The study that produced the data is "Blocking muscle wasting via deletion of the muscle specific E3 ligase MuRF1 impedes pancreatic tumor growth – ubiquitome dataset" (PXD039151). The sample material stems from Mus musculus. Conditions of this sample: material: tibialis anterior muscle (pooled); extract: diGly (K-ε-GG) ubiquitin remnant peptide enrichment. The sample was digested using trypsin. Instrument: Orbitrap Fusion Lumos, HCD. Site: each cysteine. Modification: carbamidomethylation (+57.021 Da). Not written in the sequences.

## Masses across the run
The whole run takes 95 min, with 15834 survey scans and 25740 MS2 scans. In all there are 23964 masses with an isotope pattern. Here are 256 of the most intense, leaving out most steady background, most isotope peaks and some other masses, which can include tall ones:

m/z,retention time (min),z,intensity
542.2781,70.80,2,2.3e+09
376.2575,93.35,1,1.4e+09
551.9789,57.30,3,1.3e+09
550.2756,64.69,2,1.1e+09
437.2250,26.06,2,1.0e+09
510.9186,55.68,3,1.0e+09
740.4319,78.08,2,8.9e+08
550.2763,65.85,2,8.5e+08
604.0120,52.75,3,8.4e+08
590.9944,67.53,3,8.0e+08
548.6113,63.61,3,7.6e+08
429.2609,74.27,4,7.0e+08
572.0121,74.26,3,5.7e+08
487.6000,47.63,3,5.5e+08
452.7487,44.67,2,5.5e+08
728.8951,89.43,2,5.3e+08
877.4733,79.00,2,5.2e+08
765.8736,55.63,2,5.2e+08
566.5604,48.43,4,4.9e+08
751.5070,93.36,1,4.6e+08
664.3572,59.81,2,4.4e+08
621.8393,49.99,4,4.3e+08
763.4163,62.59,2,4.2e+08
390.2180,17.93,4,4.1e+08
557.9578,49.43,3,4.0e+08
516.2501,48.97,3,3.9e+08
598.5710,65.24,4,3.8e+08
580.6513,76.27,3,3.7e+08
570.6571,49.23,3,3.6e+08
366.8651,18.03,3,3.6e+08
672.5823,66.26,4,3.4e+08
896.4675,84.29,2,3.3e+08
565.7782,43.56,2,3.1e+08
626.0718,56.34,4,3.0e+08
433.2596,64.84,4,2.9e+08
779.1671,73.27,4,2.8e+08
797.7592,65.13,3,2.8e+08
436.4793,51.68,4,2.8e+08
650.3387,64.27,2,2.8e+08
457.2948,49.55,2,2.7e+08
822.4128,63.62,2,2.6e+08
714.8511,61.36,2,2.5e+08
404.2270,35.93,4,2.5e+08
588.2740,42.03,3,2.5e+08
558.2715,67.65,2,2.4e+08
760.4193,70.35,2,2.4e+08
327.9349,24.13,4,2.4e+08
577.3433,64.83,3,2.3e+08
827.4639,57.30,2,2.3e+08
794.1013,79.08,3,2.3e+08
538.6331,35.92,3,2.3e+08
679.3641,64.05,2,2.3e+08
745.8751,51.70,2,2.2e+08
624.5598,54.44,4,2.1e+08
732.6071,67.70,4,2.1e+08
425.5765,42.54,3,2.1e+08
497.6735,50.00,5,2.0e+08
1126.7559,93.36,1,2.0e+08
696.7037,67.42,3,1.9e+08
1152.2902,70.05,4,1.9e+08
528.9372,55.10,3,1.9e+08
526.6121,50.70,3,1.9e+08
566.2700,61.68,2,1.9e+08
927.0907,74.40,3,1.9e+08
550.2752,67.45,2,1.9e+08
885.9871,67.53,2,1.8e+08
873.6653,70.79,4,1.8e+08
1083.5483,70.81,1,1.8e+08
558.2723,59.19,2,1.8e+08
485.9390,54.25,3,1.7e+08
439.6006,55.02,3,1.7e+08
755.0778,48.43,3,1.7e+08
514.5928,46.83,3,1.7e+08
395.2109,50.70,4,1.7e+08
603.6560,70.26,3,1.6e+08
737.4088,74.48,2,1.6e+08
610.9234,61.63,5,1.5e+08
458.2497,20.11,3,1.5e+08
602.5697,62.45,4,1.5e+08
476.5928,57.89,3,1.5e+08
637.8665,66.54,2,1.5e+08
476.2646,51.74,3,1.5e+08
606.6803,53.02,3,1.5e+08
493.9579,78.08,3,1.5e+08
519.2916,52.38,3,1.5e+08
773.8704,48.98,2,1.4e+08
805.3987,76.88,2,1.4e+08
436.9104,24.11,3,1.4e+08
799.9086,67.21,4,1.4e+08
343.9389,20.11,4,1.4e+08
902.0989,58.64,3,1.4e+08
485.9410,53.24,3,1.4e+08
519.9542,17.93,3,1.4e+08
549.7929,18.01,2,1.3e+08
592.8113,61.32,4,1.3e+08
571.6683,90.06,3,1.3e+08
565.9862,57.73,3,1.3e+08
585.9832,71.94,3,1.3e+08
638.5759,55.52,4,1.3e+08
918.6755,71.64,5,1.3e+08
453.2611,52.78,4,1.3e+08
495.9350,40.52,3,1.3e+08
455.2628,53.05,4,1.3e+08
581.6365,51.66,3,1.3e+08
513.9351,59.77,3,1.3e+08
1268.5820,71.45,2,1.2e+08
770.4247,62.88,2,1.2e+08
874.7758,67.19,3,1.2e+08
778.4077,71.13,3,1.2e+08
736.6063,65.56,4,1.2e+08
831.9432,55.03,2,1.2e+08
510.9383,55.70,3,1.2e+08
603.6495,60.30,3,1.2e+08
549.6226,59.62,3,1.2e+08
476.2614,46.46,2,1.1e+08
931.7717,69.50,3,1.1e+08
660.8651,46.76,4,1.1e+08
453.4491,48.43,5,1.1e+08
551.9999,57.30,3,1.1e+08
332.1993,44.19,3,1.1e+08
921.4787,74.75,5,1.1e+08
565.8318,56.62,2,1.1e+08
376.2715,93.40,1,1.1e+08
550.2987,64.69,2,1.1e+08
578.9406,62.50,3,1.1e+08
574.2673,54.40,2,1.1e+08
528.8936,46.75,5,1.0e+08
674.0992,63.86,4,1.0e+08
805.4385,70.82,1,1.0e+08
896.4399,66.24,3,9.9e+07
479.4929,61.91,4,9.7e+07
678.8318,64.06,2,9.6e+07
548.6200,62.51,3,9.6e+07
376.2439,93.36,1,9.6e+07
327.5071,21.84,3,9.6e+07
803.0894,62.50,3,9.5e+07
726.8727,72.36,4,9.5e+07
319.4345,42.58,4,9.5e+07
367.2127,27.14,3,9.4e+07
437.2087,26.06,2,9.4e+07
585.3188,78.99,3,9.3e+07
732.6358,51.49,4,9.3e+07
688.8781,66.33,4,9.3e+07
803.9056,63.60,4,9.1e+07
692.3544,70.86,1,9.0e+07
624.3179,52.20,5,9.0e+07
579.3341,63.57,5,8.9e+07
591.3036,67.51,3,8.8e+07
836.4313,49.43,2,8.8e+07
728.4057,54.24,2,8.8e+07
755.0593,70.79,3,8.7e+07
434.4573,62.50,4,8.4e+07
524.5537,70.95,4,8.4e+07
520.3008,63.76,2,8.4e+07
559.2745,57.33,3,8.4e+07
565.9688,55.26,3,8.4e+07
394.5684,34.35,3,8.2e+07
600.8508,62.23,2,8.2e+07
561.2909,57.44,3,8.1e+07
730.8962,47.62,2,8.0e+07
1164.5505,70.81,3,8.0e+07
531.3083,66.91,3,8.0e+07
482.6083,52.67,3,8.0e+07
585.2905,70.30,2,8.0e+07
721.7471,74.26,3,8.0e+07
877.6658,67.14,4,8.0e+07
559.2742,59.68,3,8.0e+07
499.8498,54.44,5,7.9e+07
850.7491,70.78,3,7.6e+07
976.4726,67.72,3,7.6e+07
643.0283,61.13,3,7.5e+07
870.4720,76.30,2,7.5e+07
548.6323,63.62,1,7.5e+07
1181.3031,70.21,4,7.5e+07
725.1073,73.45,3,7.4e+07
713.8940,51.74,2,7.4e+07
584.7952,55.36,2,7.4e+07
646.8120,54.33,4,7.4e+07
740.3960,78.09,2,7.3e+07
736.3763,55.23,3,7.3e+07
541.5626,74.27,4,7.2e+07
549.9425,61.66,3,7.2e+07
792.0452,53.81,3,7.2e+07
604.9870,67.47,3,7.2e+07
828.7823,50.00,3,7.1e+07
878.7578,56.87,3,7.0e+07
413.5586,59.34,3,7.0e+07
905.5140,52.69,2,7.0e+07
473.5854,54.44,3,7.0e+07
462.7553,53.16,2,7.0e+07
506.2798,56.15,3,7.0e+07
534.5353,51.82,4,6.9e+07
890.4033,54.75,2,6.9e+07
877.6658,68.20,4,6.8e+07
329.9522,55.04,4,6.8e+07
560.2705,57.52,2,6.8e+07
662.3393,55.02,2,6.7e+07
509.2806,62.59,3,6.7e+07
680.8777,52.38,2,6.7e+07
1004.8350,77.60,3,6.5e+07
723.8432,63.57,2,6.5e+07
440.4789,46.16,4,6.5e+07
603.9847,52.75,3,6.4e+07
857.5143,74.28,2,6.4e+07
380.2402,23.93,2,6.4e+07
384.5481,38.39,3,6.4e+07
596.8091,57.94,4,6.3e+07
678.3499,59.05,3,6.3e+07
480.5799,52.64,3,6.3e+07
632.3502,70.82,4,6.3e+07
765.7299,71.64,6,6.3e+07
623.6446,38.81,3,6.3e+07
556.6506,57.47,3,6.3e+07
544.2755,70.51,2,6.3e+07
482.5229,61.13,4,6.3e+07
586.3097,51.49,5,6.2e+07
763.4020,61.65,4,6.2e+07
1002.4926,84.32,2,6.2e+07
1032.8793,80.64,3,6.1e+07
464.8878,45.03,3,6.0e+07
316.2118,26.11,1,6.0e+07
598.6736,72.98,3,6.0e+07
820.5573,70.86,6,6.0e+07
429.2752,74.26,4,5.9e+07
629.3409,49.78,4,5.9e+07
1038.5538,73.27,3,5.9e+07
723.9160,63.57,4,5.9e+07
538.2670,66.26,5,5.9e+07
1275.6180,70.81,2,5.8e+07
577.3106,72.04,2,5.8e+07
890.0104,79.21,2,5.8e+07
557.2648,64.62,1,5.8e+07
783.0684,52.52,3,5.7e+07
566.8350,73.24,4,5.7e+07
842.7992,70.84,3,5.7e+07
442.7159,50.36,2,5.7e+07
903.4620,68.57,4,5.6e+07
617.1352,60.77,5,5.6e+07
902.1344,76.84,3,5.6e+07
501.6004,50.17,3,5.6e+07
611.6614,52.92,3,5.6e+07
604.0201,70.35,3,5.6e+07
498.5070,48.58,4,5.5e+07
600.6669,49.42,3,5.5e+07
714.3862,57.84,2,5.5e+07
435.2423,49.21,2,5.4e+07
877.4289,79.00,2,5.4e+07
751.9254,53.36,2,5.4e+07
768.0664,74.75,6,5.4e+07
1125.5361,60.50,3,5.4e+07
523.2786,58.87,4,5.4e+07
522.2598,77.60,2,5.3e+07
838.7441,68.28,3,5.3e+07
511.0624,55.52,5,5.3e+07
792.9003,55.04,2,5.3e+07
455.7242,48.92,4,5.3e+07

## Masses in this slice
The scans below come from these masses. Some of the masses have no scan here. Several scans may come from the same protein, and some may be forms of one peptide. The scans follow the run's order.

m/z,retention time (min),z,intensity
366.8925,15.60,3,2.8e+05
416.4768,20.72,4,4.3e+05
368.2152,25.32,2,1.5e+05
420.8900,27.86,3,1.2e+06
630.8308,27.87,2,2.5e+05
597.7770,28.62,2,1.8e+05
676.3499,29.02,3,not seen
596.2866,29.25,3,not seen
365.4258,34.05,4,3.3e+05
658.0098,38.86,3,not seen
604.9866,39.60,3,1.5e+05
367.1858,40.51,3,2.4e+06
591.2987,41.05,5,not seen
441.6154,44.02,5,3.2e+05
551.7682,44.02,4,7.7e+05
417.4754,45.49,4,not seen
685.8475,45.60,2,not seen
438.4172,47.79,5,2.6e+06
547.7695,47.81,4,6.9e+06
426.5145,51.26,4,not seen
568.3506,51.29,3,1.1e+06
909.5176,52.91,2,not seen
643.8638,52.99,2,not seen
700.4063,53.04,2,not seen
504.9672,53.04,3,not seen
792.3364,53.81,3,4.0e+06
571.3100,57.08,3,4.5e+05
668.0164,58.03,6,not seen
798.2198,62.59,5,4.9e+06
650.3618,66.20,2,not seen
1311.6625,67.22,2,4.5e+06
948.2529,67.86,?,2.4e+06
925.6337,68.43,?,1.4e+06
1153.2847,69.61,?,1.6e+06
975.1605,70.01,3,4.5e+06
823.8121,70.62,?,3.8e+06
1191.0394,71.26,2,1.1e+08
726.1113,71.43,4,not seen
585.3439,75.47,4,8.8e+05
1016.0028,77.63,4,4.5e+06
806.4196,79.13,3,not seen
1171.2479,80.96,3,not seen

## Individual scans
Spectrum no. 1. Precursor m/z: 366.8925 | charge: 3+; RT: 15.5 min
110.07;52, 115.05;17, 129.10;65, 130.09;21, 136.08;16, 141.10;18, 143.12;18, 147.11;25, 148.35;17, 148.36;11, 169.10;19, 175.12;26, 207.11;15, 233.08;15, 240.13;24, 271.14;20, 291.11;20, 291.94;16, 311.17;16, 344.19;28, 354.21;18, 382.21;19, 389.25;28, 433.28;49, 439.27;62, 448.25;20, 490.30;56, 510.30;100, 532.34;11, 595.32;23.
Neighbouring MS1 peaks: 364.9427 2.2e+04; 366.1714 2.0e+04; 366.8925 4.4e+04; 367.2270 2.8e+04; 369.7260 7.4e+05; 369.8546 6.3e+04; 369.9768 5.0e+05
Peak annotations: 147.11 y1, 389.25 y2, 490.30 y3, 439.27 b5, 510.30 b6, 129.10 y1-H2O, 130.09 y1-NH3, 240.13 PAA internal, 311.17 PAAA internal, 382.21 PAAAA internal
Best match: KPAAAAVTK(+114.04)K [98%]

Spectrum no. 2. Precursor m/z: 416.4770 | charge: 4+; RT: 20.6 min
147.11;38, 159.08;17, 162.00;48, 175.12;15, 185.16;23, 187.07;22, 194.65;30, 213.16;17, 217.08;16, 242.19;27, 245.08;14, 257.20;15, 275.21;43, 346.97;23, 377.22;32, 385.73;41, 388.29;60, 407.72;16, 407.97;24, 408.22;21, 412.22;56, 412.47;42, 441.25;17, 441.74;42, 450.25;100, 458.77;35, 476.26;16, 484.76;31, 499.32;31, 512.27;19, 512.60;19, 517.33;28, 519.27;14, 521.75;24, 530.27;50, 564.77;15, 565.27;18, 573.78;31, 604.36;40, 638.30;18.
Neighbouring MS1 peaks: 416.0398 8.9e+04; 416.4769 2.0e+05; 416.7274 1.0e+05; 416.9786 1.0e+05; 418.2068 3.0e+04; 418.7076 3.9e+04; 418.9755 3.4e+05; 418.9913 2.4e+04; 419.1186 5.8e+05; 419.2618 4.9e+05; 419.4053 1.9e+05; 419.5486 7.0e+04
Peak annotations: none made
Best match: not identified

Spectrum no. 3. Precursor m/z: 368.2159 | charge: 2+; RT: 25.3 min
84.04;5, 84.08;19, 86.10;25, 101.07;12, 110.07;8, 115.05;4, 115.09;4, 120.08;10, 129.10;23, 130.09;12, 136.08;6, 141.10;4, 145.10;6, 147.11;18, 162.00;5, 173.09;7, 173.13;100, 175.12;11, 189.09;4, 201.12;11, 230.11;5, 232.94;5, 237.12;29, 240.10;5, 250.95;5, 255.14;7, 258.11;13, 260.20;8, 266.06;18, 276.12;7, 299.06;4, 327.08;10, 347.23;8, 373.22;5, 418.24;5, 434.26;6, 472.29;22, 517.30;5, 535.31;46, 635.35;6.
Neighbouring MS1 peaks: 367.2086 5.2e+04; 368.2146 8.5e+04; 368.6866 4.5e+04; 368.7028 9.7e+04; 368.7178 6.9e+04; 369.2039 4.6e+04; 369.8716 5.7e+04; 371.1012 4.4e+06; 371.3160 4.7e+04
Peak annotations: 147.11 y1, 260.20 y2, 347.23 y3, 434.26 y4, 535.31 y5, 201.12 b2, 129.10 y1-H2O, 130.09 y1-NH3, 517.30 y5-H2O, 173.13 a2, 189.09 TS internal, 258.11 TSS-H2O internal, 276.12 TSS internal, 84.08 imm. K-NH3, 86.10 imm. L/I
Best match: TVTSSLK [99%]

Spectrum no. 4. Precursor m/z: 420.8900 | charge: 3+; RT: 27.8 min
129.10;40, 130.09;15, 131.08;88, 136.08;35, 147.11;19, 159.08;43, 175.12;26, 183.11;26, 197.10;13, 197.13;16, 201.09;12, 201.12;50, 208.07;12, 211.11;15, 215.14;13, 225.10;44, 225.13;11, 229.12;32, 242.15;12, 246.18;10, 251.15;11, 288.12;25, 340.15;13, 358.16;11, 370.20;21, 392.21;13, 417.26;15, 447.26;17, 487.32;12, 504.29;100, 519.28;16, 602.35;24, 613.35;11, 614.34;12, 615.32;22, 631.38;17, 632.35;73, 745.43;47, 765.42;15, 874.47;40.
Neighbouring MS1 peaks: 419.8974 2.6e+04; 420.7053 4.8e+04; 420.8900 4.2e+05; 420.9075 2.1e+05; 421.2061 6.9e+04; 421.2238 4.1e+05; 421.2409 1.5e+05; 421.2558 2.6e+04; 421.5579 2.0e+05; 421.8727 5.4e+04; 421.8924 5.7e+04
Peak annotations: 175.12 y1, 417.26 y2, 504.29 y3, 632.35 y4, 745.43 y5, 874.47 y6, 159.08 b2, 288.12 b3, 614.34 y4-H2O, 615.32 y4-NH3, 131.08 a2, 201.09 AE internal, 201.12 EV-CO internal, 211.11 EV-H2O internal, 229.12 EV internal, 242.15 LQ internal, 340.15 EVE-H2O internal, 358.16 EVE internal
Best match: SAEVELQSK(+114.04)R [99%]

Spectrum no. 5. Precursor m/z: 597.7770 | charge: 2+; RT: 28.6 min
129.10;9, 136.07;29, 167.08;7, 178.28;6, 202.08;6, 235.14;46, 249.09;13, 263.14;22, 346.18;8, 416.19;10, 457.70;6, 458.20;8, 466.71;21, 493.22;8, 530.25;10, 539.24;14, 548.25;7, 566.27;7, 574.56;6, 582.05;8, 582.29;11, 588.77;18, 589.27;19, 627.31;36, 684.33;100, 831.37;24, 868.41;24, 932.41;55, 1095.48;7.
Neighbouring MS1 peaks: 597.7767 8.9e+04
Peak annotations: 530.25 y4, 627.31 y5, 684.33 y6, 831.37 y7, 416.19 y7^2, 932.41 y8, 466.71 y8^2, 1095.48 y9, 263.14 b2, 868.41 y8-CH4SO, 457.70 y8-H2O^2, 539.24 y9-H2O^2, 346.18 b3-H2O, 493.22 b4-H2O, 235.14 a2, 588.77 parent-H2O^2, 589.27 parent-NH3^2, 249.09 TM(+15.99) internal, 136.07 imm. Y
Best match: VYTM(+15.99)GPPREE [99%]

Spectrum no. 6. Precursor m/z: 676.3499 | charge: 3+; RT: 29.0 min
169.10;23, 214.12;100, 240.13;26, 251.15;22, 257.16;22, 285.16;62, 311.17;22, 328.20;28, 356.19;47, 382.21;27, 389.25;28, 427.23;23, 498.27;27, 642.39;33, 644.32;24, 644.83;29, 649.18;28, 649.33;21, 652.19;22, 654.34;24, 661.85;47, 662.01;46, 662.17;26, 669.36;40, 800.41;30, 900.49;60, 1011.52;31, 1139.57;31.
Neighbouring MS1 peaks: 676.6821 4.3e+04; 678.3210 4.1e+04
Peak annotations: 389.25 y2, 642.39 y5, 900.49 y8, 800.41 y15^2, 214.12 b3, 285.16 b4, 356.19 b5, 427.23 b6, 498.27 b7, 1011.52 y9-NH3, 257.16 a4, 328.20 a5
Best match: AAAAAAAAATEQQGSNGPVK(+114.04)K as its M+1 isotope [85%]; or AAAAAAAAATEQQGSNGPVKK(+114.04) as its M+1 isotope [5%]

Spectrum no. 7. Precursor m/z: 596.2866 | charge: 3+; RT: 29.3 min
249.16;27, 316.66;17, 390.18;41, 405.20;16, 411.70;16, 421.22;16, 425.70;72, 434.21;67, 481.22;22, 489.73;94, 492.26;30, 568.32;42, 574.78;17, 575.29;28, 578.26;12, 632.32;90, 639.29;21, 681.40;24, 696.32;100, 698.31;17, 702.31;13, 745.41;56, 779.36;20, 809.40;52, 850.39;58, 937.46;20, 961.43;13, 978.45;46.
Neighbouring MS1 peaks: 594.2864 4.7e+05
Peak annotations: 421.22 y3, 492.26 y4, 639.29 y5, 696.32 y6, 809.40 y7, 405.20 y7^2, 937.46 y8, 779.36 b6, 390.18 b6^2, 850.39 b7, 425.70 b7^2, 978.45 b8, 489.73 b8^2, 574.78 b10^2, 575.29 y5-CH4SO, 632.32 y6-CH4SO, 745.41 y7-CH4SO, 961.43 b8-NH3, 481.22 b8-NH3^2, 249.16 a2
Best match: LYHHNNAQLGM(+15.99)AVM(+15.99)R [99%]

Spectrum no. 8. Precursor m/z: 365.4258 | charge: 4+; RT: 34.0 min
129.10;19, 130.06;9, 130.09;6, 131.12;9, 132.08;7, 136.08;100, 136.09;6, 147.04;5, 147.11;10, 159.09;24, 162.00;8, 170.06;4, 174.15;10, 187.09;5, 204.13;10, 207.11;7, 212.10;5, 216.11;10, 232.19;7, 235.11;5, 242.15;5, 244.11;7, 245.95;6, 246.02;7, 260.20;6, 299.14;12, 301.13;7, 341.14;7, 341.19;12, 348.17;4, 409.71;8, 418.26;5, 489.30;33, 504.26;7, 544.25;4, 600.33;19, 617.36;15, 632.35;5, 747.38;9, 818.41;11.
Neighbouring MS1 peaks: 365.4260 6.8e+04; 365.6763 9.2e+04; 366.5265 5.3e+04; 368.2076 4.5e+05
Peak annotations: 147.11 y1, 204.13 y2, 341.19 y3, 504.26 y4, 632.35 y5, 747.38 y6, 818.41 y7, 409.71 y7^2, 129.10 y1-H2O, 130.09 y1-NH3, 299.14 a2, 207.11 YA-CO internal, 216.11 GW-CO internal, 235.11 YA internal, 244.11 GW internal, 301.13 YH internal, 544.25 DKYH internal, 136.08 imm. Y, 159.09 imm. W
Best match: YYAGWADKYHGK [99%]

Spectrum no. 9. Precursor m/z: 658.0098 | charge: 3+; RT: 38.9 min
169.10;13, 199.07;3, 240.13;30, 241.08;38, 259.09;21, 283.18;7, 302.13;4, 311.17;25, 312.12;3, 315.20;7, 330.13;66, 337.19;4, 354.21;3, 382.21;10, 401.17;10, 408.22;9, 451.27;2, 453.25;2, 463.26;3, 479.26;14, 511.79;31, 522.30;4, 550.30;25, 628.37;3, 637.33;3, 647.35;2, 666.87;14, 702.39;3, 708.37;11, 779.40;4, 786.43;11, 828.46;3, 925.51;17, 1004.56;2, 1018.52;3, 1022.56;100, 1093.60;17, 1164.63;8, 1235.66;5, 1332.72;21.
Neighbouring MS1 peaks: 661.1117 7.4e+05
Peak annotations: 315.20 y3, 828.46 y7, 925.51 y8, 463.26 y8^2, 1022.56 y9, 511.79 y9^2, 1093.60 y10, 1164.63 y11, 1235.66 y12, 1332.72 y13, 666.87 y13^2, 702.39 y14^2, 786.43 y16^2, 259.09 b2, 330.13 b3, 401.17 b4, 1004.56 y9-H2O, 241.08 b2-H2O, 312.12 b3-H2O, 302.13 a3, 169.10 AP internal, 240.13 AAP internal, 311.17 AAPA internal, 337.19 PAAP internal, 408.22 PAAPA internal, 479.26 PAAPAA internal, 637.33 PPAEK(+114.04) internal, 708.37 PPAEK(+114.04)A internal
Best match: (+42.01)-SEAAPAAPAAAPPAEK(+114.04)APAK [98%]

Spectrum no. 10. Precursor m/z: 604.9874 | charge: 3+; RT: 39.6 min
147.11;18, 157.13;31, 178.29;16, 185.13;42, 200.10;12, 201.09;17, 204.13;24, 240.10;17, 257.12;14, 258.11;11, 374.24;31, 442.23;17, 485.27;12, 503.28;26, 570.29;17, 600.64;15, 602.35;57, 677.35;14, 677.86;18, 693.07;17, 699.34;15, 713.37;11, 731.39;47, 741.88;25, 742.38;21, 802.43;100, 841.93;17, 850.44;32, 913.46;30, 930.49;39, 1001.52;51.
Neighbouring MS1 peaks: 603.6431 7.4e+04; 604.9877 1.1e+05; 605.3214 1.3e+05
Peak annotations: 147.11 y1, 204.13 y2, 374.24 y4, 503.28 y5, 602.35 y6, 731.39 y7, 802.43 y8, 930.49 y9, 1001.52 y10, 850.44 y15^2, 185.13 b2, 442.23 b4, 570.29 b5, 485.27 y5-H2O, 913.46 y9-NH3, 677.35 y12-H2O^2, 677.86 y12-NH3^2, 741.88 y13-NH3^2, 157.13 a2, 200.10 AQ internal, 201.09 AE internal, 240.10 EQ-H2O internal, 257.12 QQ internal, 258.11 EQ internal
Best match: IAEQQK(+114.04)AQAEVEGLGK [99%]

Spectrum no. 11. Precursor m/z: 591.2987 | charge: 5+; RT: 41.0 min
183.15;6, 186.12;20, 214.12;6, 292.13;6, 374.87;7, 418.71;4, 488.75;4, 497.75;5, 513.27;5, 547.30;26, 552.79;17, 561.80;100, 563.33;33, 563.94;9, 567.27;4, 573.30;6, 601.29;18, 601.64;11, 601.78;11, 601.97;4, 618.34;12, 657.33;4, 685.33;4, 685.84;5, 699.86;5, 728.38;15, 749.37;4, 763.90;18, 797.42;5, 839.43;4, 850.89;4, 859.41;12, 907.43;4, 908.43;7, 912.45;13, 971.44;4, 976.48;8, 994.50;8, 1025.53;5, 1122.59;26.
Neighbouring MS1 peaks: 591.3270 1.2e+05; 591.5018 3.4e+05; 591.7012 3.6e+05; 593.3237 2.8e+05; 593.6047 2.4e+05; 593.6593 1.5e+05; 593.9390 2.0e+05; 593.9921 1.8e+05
Peak annotations: 797.42 y6, 912.45 y7, 1025.53 y8, 513.27 y8^2, 1122.59 y9, 561.80 y9^2, 374.87 y9^3, 618.34 y10^2, 699.86 y11^2, 728.38 y12^2, 763.90 y13^2, 214.12 b2, 418.71 b7^2, 749.37 b12^2, 859.41 b14^2, 552.79 y9-H2O^2, 850.89 b14-NH3^2, 907.43 b15-NH3^2, 186.12 a2, 292.13 AGY internal
Best match: NVNKEHNSNFK(+114.04)AGYIPIDEDRLHK [60%]; or NVNK(+114.04)EHNSNFKAGYIPIDEDRLHK [30%]

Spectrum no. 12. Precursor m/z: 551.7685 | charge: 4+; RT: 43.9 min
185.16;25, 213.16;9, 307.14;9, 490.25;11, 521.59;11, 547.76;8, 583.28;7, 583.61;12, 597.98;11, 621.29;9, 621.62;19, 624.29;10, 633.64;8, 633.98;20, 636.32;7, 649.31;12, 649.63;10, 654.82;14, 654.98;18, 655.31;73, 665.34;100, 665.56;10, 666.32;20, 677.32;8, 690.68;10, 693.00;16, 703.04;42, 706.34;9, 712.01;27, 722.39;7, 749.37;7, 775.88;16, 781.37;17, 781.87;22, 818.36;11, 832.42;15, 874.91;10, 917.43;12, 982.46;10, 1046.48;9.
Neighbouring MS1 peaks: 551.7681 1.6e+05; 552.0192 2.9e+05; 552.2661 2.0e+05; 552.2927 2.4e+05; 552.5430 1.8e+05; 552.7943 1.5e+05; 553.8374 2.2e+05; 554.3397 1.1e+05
Peak annotations: 307.14 y2, 624.29 y5, 818.36 y7, 917.43 y8, 1046.48 y9, 677.32 y12^2, 781.37 y14^2, 583.28 y15^3, 621.29 y16^3, 654.98 y17^3, 749.37 y14-CH4SO^2, 781.87 b15-H2O^2, 583.61 y15^3 isotope, 621.62 y16^3 isotope
Best match: AGLTNWHAGHIEVGHGM(+15.99)ICK [99%]

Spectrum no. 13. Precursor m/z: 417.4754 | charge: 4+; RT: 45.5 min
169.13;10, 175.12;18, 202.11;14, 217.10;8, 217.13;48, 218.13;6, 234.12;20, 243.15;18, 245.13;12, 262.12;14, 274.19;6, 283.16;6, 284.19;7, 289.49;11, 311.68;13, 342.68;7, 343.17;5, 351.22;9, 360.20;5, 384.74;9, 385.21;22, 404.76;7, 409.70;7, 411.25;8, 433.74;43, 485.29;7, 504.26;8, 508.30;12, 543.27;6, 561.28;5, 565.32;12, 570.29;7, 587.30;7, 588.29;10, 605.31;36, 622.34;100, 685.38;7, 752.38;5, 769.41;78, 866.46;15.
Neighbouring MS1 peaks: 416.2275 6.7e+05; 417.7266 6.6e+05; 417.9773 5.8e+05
Peak annotations: 175.12 y1, 274.19 y2, 411.25 y3, 508.30 y4, 565.32 y5, 283.16 y5^2, 622.34 y6, 311.68 y6^2, 769.41 y7, 385.21 y7^2, 866.46 y8, 433.74 y8^2, 289.49 y8^3, 262.12 b2, 504.26 b4, 605.31 b5, 752.38 y7-NH3, 587.30 b5-H2O, 342.68 b6-H2O^2, 343.17 b6-NH3^2, 543.27 b10-NH3^2, 234.12 a2, 217.13 PF-CO internal, 243.15 NK internal, 245.13 PF internal
Best match: NFNKTPVPFGGPHVR [99%]

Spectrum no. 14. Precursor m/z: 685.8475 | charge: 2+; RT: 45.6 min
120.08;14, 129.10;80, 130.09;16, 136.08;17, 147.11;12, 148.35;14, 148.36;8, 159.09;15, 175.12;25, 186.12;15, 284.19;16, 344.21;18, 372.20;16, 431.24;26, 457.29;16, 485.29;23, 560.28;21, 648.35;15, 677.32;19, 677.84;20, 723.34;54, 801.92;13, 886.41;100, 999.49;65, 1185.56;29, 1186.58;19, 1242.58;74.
Peak annotations: 175.12 y1, 431.24 y4, 560.28 y5, 723.34 y6, 886.41 y7, 999.49 y8, 1185.56 y9, 1242.58 y10, 186.12 b2, 372.20 b3, 485.29 b4, 648.35 b5, 344.21 a3, 457.29 a4, 677.32 parent-NH3^2, 136.08 imm. Y, 159.09 imm. W
Best match: KGWLYYEAGQR [99%]

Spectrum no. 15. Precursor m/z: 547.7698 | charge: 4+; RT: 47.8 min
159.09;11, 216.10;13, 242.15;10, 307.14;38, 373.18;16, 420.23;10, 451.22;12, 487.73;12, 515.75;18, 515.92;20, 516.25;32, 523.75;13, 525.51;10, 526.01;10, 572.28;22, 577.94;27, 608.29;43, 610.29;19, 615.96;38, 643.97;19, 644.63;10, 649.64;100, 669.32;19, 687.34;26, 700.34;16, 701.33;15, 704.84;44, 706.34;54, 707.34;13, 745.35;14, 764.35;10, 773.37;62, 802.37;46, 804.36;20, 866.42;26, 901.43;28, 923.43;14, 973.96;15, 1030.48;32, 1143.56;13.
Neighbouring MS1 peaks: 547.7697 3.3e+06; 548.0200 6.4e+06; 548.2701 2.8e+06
Relative to scan 12, this peptide measures about 15.99 Da lighter. Shared peaks include scan 12's y2. Shifted by that mass, divided by the ion's charge: that scan's y5 to 608.29, y7 to 802.37, y8 to 901.43, y9 to 1030.48, y12^2 to 669.32.
Peak annotations: 307.14 y2, 420.23 y3, 608.29 y5, 745.35 y6, 373.18 y6^2, 802.37 y7, 901.43 y8, 451.22 y8^2, 1030.48 y9, 515.75 y9^2, 1143.56 y10, 572.28 y10^2, 669.32 y12^2, 704.84 y13^2, 773.37 y14^2, 515.92 y14^3, 866.42 y15^2, 577.94 y15^3, 923.43 y16^2, 615.96 y16^3, 973.96 y17^2, 649.64 y17^3, 687.34 y18^3, 706.34 y19^3, 242.15 b3, 216.10 TN internal, 159.09 imm. W, 516.25 y14^3 isotope
Best match: AGLTNWHAGHIEVGHGMICK [99%]

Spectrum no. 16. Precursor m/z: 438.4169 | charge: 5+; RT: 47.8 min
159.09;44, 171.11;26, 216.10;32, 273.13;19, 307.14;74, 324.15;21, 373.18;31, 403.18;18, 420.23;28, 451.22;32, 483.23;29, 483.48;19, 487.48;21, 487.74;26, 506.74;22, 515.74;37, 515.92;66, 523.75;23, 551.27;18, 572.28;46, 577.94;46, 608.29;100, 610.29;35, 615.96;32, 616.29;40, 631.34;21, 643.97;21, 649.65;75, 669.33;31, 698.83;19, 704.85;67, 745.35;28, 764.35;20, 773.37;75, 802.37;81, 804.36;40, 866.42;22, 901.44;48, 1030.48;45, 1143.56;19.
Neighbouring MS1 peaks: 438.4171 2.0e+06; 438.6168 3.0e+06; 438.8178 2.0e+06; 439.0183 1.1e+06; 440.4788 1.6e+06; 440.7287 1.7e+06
Same neutral mass as scan 15, in a different charge state and at about the same time. Recurring here: scan 15's y12^2, y13^2, y14^2, y14^3, y15^2, y15^3, y16^3 and y17^3.
Peak annotations: 307.14 y2, 420.23 y3, 551.27 y4, 608.29 y5, 745.35 y6, 373.18 y6^2, 802.37 y7, 901.44 y8, 451.22 y8^2, 1030.48 y9, 515.74 y9^2, 1143.56 y10, 572.28 y10^2, 669.33 y12^2, 704.85 y13^2, 773.37 y14^2, 515.92 y14^3, 866.42 y15^2, 577.94 y15^3, 615.96 y16^3, 649.65 y17^3, 506.74 y9-H2O^2, 171.11 GL internal, 216.10 TN internal, 324.15 WH internal, 403.18 HAGH internal, 159.09 imm. W, 616.29 y16^3 isotope
Best match: AGLTNWHAGHIEVGHGMICK [99%]

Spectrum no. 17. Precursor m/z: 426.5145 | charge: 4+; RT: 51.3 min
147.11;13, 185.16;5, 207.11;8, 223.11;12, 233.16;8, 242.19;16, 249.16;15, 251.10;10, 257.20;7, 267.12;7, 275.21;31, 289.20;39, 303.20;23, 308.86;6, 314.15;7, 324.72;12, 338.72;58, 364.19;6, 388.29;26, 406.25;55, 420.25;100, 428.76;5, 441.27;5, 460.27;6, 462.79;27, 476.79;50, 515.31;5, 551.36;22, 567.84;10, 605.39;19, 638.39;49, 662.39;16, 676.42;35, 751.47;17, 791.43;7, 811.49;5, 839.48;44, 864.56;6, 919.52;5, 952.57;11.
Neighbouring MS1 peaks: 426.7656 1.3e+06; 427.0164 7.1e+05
Peak annotations: 147.11 y1, 275.21 y2, 388.29 y3, 551.36 y4, 638.39 y5, 751.47 y6, 864.56 y7, 605.39 b5, 303.20 b5^2, 676.42 b6, 338.72 b6^2, 839.48 b7, 420.25 b7^2, 952.57 b8, 476.79 b8^2, 257.20 y2-H2O, 567.84 b10-H2O^2, 185.16 a2, 811.49 a7, 223.11 SY-CO internal, 242.19 LK internal, 251.10 SY internal, 364.19 ISY internal
Best match: LVRVHAYIISYLKK [99%]

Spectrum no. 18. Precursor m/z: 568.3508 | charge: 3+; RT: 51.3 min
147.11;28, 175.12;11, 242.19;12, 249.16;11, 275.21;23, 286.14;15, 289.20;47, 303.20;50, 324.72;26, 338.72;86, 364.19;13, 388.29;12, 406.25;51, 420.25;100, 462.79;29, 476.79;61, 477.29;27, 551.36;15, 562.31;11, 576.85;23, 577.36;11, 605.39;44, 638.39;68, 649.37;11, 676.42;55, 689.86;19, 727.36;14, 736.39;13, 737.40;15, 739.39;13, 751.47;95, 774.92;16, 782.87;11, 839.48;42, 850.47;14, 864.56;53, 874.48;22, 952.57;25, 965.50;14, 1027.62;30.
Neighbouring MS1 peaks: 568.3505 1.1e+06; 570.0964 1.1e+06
The same neutral mass as scan 17, in a different charge state and at about the same time. The peaks in common include that scan's b8^2, y1, y2, y3, y4, y5, y6 and y7.
Peak annotations: 147.11 y1, 275.21 y2, 388.29 y3, 551.36 y4, 638.39 y5, 751.47 y6, 864.56 y7, 1027.62 y8, 605.39 b5, 303.20 b5^2, 676.42 b6, 338.72 b6^2, 839.48 b7, 420.25 b7^2, 952.57 b8, 476.79 b8^2, 576.85 b10^2, 649.37 b11-H2O^2, 242.19 LK internal, 364.19 ISY internal
Best match: LVRVHAYIISYLKK [99%]

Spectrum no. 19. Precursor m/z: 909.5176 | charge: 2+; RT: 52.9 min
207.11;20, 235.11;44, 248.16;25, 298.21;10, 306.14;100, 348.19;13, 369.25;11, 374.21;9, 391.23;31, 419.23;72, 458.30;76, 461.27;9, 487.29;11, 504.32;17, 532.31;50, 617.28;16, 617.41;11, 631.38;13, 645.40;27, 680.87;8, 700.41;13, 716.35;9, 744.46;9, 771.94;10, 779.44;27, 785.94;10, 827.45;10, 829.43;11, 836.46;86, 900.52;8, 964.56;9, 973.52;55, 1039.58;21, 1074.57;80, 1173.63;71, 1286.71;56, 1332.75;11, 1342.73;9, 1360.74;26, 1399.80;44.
Peak annotations: 248.16 y2, 458.30 y4, 779.44 y7, 836.46 y8, 973.52 y9, 1074.57 y10, 1173.63 y11, 1286.71 y12, 1399.80 y13, 700.41 y13^2, 235.11 b2, 306.14 b3, 419.23 b4, 532.31 b5, 645.40 b6, 744.46 b7, 1360.74 b13, 680.87 b13^2, 785.94 b15^2, 964.56 b9-H2O, 1342.73 b13-H2O, 827.45 b16-H2O^2, 207.11 a2, 391.23 a4, 504.32 a5, 617.41 a6, 900.52 parent-H2O^2, 298.21 AIL internal, 348.19 YAI internal, 461.27 YAIL internal
Best match: AYAILLVTHGPSHPITK [99%]

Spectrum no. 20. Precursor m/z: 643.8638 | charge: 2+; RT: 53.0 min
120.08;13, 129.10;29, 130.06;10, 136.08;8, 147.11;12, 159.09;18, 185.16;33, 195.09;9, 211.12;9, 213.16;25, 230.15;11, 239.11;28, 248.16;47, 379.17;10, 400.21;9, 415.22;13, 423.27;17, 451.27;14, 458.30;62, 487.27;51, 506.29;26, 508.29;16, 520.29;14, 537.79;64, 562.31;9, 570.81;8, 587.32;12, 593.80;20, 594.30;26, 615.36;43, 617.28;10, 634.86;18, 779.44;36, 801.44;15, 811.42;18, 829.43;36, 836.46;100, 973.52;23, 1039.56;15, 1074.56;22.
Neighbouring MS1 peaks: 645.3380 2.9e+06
Compared with scan 19, the neutral mass is about 531.31 Da lighter. Shared peaks include scan 19's y2, y4, y7, y8, y9 and y10. Shifted by that mass, divided by the ion's charge: that scan's b7 to 213.16 (b2 here), b13 to 829.43 (b8 here), b13^2 to 415.22 (b8^2 here), b15^2 to 520.29 (b10^2 here).
Peak annotations: 147.11 y1, 248.16 y2, 458.30 y4, 779.44 y7, 836.46 y8, 973.52 y9, 487.27 y9^2, 1074.56 y10, 537.79 y10^2, 587.32 y11^2, 213.16 b2, 451.27 b4, 508.29 b5, 829.43 b8, 415.22 b8^2, 1039.56 b10, 520.29 b10^2, 570.81 b11^2, 129.10 y1-H2O, 230.15 y2-H2O, 811.42 b8-H2O, 185.16 a2, 423.27 a4, 801.44 a8, 634.86 parent-H2O^2, 195.09 HG internal, 211.12 TH-CO internal, 239.11 TH internal, 379.17 HGPS internal
Best match: LVTHGPSHPITK [99%]

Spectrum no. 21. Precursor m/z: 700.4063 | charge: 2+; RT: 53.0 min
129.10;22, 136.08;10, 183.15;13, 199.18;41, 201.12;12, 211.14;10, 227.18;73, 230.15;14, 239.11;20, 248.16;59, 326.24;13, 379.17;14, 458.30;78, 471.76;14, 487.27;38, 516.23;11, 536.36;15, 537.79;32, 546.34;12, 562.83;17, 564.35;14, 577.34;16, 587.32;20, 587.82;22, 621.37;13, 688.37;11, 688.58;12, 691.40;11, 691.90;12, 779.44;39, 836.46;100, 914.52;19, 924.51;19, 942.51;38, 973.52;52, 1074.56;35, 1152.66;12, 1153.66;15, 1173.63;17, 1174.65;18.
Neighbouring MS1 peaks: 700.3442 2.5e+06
Against scan 20, this peptide measures about 113.09 Da heavier. Recurring here: that scan's y4, y7, y8, y9, y9^2, y10, y10^2 and y11^2. Moved by the same mass, divided by the ion's charge: scan 20's b2 to 326.24 (b3 here), b4 to 564.35 (b5 here), b5 to 621.37 (b6 here), b8 to 942.51 (b9 here), b8^2 to 471.76 (b9^2 here).
Peak annotations: 248.16 y2, 458.30 y4, 779.44 y7, 836.46 y8, 973.52 y9, 487.27 y9^2, 1074.56 y10, 537.79 y10^2, 1173.63 y11, 587.32 y11^2, 227.18 b2, 326.24 b3, 564.35 b5, 621.37 b6, 942.51 b9, 471.76 b9^2, 1152.66 b11, 129.10 y1-H2O, 230.15 y2-H2O, 577.34 y5-H2O, 546.34 b5-H2O, 924.51 b9-H2O, 199.18 a2, 536.36 a5, 914.52 a9, 691.40 parent-H2O^2, 691.90 parent-NH3^2, 183.15 PI-CO internal, 201.12 VT internal, 211.14 PI internal, 239.11 TH internal, 379.17 HGPS internal, 587.82 y11^2 isotope, 1153.66 b11 isotope
Best match: LLVTHGPSHPITK [99%]

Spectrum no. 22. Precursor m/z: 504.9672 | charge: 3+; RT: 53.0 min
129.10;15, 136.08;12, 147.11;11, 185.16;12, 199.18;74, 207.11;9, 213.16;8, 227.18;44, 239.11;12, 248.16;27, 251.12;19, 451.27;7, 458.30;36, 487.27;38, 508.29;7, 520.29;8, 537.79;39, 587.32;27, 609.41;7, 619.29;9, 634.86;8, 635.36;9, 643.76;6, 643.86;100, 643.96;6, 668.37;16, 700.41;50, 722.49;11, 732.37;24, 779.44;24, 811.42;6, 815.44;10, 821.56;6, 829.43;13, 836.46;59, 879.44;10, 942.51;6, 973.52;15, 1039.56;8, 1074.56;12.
Relative to scan 21, this peptide measures about 113.08 Da heavier. Recurring here: that scan's y4, y7, y8, y9, y9^2, y10, y10^2 and y11^2.
Peak annotations: 147.11 y1, 248.16 y2, 458.30 y4, 779.44 y7, 836.46 y8, 973.52 y9, 487.27 y9^2, 1074.56 y10, 537.79 y10^2, 587.32 y11^2, 643.86 y12^2, 700.41 y13^2, 227.18 b2, 129.10 y1-H2O, 634.86 y12-H2O^2, 635.36 y12-NH3^2, 199.18 a2, 185.16 LV-CO internal, 213.16 LV internal, 239.11 TH internal, 451.27 LVTH internal
Best match: ILLVTHGPSHPITK [99%]

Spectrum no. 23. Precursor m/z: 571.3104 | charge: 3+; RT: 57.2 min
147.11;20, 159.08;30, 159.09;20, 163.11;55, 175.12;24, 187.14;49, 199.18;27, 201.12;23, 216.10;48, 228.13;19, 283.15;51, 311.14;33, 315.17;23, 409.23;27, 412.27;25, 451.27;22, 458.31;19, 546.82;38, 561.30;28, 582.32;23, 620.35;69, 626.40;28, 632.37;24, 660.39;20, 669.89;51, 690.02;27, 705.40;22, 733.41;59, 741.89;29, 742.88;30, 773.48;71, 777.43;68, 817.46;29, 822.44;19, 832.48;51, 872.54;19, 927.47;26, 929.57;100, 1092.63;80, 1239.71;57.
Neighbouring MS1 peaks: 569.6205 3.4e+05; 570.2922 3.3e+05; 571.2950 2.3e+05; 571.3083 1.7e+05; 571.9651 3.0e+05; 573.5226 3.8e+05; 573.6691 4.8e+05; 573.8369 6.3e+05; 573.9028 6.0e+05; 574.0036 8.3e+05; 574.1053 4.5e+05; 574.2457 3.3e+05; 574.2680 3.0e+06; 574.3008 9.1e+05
Peak annotations: 147.11 y1, 412.27 y3, 626.40 y5, 773.48 y6, 872.54 y7, 929.57 y8, 1092.63 y9, 546.82 y9^2, 1239.71 y10, 620.35 y10^2, 669.89 y11^2, 705.40 y12^2, 777.43 y14^2, 159.08 b2, 216.10 SGA internal, 228.13 GAV internal, 283.15 FY-CO internal, 311.14 FY internal, 315.17 SGAV internal
Best match: GTSGAVFYGVFTLHKK [99%]

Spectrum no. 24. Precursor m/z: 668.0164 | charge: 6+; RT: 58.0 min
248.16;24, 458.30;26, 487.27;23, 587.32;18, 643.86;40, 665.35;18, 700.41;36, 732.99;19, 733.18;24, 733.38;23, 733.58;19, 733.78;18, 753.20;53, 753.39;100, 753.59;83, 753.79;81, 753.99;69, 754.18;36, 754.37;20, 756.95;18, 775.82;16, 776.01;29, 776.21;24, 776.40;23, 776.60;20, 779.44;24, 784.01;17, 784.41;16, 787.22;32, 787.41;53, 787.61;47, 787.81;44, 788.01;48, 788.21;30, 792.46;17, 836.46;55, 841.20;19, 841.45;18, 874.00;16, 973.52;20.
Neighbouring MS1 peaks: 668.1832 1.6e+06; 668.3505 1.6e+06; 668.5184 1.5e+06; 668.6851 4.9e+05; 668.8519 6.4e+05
Relative to scan 19, this peptide measures about 2185.03 Da heavier. Recurring here: scan 19's y2, y4, y7, y8, y9 and y13^2.
Peak annotations: 248.16 y2, 458.30 y4, 779.44 y7, 836.46 y8, 973.52 y9, 487.27 y9^2, 587.32 y11^2, 643.86 y12^2, 700.41 y13^2, 756.95 y14^2, 792.46 y15^2, 874.00 y16^2, 665.35 y6-NH3
Best match: AGLTNWHAGHIEVGHGM(+15.99)ICKAYAILLVTHGPSHPITK [90%]

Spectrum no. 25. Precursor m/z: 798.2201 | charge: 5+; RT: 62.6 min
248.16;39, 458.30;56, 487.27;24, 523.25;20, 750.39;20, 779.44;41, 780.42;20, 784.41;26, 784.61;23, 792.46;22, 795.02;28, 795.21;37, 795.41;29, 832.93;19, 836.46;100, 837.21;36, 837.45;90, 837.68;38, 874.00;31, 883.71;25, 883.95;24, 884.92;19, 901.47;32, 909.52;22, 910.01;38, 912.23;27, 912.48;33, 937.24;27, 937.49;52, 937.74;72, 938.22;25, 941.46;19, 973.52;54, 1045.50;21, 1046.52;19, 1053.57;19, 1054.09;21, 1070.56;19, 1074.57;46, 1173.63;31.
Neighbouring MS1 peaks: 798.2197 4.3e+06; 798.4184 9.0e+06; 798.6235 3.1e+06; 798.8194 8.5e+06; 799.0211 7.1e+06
Relative to scan 24, this peptide measures about 15.99 Da lighter. The peaks in common include that scan's y2, y4, y7, y8, y9, y9^2, y15^2 and y16^2.
Peak annotations: 248.16 y2, 458.30 y4, 779.44 y7, 836.46 y8, 973.52 y9, 487.27 y9^2, 1074.57 y10, 1173.63 y11, 792.46 y15^2, 874.00 y16^2, 909.52 y17^2, 1053.57 y19^2, 1045.50 b10, 523.25 b10^2, 884.92 b17^2, 941.46 b18^2
Best match: AGLTNWHAGHIEVGHGMICKAYAILLVTHGPSHPITK [90%]

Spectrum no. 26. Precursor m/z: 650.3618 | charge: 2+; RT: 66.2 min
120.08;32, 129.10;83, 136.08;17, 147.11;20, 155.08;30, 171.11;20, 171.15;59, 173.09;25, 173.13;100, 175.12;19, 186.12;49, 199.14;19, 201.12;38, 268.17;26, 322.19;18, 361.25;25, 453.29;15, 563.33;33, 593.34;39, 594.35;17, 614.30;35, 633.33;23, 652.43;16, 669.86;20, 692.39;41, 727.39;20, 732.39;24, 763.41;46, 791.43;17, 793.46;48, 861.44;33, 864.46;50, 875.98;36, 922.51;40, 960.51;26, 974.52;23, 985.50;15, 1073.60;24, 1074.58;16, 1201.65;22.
Peak annotations: none made
Best match: unknown

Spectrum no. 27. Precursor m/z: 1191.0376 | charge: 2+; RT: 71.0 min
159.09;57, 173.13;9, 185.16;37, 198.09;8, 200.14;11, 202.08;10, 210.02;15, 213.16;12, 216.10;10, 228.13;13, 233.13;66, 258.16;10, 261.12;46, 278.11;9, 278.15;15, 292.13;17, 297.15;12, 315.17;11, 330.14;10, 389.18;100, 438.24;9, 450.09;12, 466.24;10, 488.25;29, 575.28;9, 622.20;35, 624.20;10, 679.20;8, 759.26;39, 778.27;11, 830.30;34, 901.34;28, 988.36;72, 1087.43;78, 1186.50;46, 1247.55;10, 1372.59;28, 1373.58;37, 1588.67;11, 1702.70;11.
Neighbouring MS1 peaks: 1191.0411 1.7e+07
Peak annotations: none made
Best match: unidentified

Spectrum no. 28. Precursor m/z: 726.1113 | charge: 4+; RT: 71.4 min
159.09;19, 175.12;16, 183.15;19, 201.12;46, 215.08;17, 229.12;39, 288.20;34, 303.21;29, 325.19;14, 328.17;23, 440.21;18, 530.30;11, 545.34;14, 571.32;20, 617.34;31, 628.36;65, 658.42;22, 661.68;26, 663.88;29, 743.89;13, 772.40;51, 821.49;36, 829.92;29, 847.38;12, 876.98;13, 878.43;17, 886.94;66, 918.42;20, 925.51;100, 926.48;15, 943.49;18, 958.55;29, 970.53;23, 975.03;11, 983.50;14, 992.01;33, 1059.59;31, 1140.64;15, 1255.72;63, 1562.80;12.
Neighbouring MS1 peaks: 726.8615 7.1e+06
Peak annotations: none made
Best match: no peptide assigned
Some peaks fit a peptide that may have been co-isolated: MTLWWEAPLNDGCAPVTHYIIEKR (4+, m/z 725.86): 175.12 y1, 303.21 y2, 545.34 y4, 658.42 y5, 821.49 y6, 847.38 b6, 918.42 b7, 958.55 y7, 1255.72 y10

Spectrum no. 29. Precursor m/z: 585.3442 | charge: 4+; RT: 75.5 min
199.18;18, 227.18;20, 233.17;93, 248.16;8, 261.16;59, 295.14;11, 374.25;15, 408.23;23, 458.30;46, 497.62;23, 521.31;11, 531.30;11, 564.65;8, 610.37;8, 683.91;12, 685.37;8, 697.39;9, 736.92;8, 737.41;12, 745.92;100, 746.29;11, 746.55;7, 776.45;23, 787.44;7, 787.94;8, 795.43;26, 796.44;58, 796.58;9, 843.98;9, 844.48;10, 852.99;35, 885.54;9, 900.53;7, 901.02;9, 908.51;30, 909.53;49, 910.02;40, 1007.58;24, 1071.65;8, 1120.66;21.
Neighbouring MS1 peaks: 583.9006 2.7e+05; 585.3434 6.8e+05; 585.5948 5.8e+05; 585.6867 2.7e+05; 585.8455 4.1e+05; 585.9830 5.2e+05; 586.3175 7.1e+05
Peak annotations: 248.16 y2, 458.30 y4, 885.54 y8, 1071.65 y10, 697.39 y13^2, 745.92 y14^2, 497.62 y14^3, 796.44 y15^2, 531.30 y15^3, 852.99 y16^2, 909.53 y17^2, 261.16 b2, 408.23 b3, 521.31 b4, 736.92 y14-H2O^2, 737.41 y14-NH3^2, 787.44 y15-H2O^2, 787.94 y15-NH3^2, 843.98 y16-H2O^2, 844.48 y16-NH3^2, 900.53 y17-H2O^2, 901.02 y17-NH3^2, 233.17 a2, 199.18 IL-CO internal, 227.18 IL internal, 295.14 FF internal, 374.25 FIL internal
Best match: LFFILLTPANHSVADKIPLTK [99%]
Another precursor seems to contribute: GM(+15.99)GGAFVLVLYDEIKK (3+, m/z 585.98): 795.43 y6, 908.51 y7, 1007.58 y8, 1120.66 y9

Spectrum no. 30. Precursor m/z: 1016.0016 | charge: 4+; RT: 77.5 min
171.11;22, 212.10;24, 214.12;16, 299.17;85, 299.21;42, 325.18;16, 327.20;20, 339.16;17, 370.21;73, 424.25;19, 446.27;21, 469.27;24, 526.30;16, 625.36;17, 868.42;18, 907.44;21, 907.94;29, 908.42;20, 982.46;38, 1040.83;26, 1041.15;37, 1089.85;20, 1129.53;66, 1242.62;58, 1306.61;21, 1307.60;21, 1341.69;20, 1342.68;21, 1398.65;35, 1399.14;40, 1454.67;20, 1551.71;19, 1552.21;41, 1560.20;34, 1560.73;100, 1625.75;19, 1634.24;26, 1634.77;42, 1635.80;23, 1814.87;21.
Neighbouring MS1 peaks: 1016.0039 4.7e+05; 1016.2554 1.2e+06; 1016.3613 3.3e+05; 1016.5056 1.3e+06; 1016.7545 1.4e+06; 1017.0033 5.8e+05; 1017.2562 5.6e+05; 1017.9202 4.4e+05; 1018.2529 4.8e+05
Peak annotations: 446.27 y4, 868.42 y8, 982.46 y9, 1129.53 y10, 1242.62 y11, 1341.69 y12, 907.44 y16^2, 1454.67 y25^2, 1560.20 y27^2, 171.11 b2, 299.17 b3, 370.21 b4, 469.27 b5, 526.30 b6, 625.36 b7, 1551.71 y27-NH3^2, 212.10 PN internal, 214.12 VN internal, 325.18 PNL internal, 327.20 LVN internal, 907.94 y16^2 isotope, 1552.21 y27-NH3^2 isotope
Best match: GLQAVGVGIFPNLGLVNHDCWPNCTVIFNNGNHEAVK [90%]

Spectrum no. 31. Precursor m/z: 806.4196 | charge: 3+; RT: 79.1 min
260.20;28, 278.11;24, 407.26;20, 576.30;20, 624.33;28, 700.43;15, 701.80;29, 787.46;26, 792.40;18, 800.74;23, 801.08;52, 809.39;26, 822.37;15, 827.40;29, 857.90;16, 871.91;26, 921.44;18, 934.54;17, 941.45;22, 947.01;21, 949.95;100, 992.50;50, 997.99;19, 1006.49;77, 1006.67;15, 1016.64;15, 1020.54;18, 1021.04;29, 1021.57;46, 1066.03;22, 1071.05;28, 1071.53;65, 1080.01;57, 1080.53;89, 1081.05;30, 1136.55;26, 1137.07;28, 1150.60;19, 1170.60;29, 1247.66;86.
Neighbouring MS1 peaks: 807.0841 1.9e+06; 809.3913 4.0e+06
Peak annotations: 700.43 y6, 787.46 y7, 934.54 y8, 1021.57 y9, 1150.60 y10, 1247.66 y11, 624.33 y11^2, 827.40 b8, 1071.53 b10, 1170.60 b11, 809.39 b8-H2O, 800.74 parent-NH3^3, 801.08 parent-NH3^3 isotope
Best match: EAIFHAGTPFVPESFSGLELLR [90%]

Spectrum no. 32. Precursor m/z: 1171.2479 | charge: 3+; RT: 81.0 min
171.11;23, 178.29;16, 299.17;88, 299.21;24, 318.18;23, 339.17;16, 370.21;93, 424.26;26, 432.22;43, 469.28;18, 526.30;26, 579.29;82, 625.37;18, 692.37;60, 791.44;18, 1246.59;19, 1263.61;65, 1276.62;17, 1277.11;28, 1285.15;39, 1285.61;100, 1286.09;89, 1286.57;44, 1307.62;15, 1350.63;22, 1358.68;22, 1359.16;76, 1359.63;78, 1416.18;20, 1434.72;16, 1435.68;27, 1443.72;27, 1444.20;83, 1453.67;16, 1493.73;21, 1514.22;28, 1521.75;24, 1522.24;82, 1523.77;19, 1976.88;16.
Peak annotations: 318.18 y3, 432.22 y4, 579.29 y5, 692.37 y6, 791.44 y7, 1263.61 y11, 1285.61 y22^2, 1359.16 y23^2, 1444.20 y25^2, 1493.73 y26^2, 1522.24 y27^2, 171.11 b2, 299.17 b3, 370.21 b4, 469.28 b5, 526.30 b6, 625.37 b7, 1246.59 y11-NH3, 1277.11 y22-NH3^2, 1350.63 y23-NH3^2, 1435.68 y25-NH3^2
Best match: GLQAVGVGIFPNLGLVN(+0.98)HDCWPNCTVIFNNGK [45%]; or GLQAVGVGIFPN(+0.98)LGLVNHDCWPNCTVIFNNGK [40%]

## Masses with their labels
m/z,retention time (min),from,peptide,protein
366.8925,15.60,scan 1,KPAAAAVTK(+114.04)K,H1-2
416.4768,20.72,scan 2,unknown,-
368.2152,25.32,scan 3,TVTSSLK,Ehd2
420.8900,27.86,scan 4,SAEVELQSK(+114.04)R,Plec
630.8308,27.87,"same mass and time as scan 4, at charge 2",SAEVELQSK(+114.04)R,Plec
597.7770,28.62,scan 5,VYTM(+15.99)GPPREE,-
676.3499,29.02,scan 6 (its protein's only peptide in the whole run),AAAAAAAAATEQQGSNGPVK(+114.04)K as its M+1 isotope (site uncertain),Sgcb (rests on one peptide)
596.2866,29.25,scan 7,LYHHNNAQLGM(+15.99)AVM(+15.99)R,Smyd1
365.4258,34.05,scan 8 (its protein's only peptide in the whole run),YYAGWADKYHGK,Aldh2 (rests on one peptide)
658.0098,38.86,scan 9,(+42.01)-SEAAPAAPAAAPPAEK(+114.04)APAK,H1-2
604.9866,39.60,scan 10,IAEQQK(+114.04)AQAEVEGLGK,Plec
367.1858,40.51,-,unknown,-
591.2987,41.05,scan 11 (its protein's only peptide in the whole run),NVNKEHNSNFK(+114.04)AGYIPIDEDRLHK (site uncertain),Sgcb (rests on one peptide)
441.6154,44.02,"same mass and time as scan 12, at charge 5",AGLTNWHAGHIEVGHGM(+15.99)ICK,Smyd1
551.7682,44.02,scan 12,AGLTNWHAGHIEVGHGM(+15.99)ICK,Smyd1
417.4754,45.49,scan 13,NFNKTPVPFGGPHVR,Myoz3
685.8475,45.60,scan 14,KGWLYYEAGQR,Plec
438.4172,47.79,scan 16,AGLTNWHAGHIEVGHGMICK,Smyd1
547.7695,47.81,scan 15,AGLTNWHAGHIEVGHGMICK,Smyd1
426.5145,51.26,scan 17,LVRVHAYIISYLKK,Ehd2
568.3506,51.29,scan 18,LVRVHAYIISYLKK,Ehd2
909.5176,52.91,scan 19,AYAILLVTHGPSHPITK,Smyd1
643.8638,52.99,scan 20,LVTHGPSHPITK,Smyd1
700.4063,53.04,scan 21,LLVTHGPSHPITK,Smyd1
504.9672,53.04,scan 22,ILLVTHGPSHPITK,Smyd1
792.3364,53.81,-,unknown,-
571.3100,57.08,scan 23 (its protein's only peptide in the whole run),GTSGAVFYGVFTLHKK,Mndal (or a close relative) (rests on one peptide)
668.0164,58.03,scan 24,AGLTNWHAGHIEVGHGM(+15.99)ICKAYAILLVTHGPSHPITK,Smyd1
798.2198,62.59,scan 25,AGLTNWHAGHIEVGHGMICKAYAILLVTHGPSHPITK,Smyd1
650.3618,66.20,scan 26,unknown,-
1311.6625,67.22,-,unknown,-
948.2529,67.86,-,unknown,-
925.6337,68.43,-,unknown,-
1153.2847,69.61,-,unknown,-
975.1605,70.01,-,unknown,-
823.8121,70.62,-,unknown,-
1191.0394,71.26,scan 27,unknown,-
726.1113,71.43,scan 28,unknown,-
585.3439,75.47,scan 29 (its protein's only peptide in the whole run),LFFILLTPANHSVADKIPLTK,Vps13a (rests on one peptide)
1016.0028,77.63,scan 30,GLQAVGVGIFPNLGLVNHDCWPNCTVIFNNGNHEAVK,Smyd1
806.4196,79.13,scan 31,EAIFHAGTPFVPESFSGLELLR,Myoz3
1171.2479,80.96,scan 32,GLQAVGVGIFPNLGLVN(+0.98)HDCWPNCTVIFNNGK (site uncertain),a variant or close relative of Smyd1

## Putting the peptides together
- Scans 1 and 9: 2 peptides of Histone H1.2 (H1-2, P15864). These scans cover residues 2-21 and 160-169 of its 212 residues.
- Scans 3, 17 and 18: 2 peptides of EH domain-containing protein 2 (Ehd2, Q8BH64). These scans cover residues 20-26 and 303-316 of its 543 residues.
- Scans 4, 10 and 14: 3 peptides of Plectin (Plec, Q9QXS1). These scans cover residues 1168-1183, 1718-1727 and 4520-4530 of its 4691 residues.
- Scans 6 and 11: 2 peptides of Beta-sarcoglycan (Sgcb, P82349). These scans cover residues 2-22 and 33-56 of its 320 residues.
- Scans 7, 12, 15, 16, 19, 20, 21, 22, 24, 25, 30 and 32: 9 peptides of Histone-lysine N-methyltransferase Smyd1 (Smyd1, P97443) or of its close relatives.
- Scans 13 and 31: 2 peptides of Myozenin-3 (Myoz3, Q8R4E4). These scans cover residues 187-223 of its 245 residues.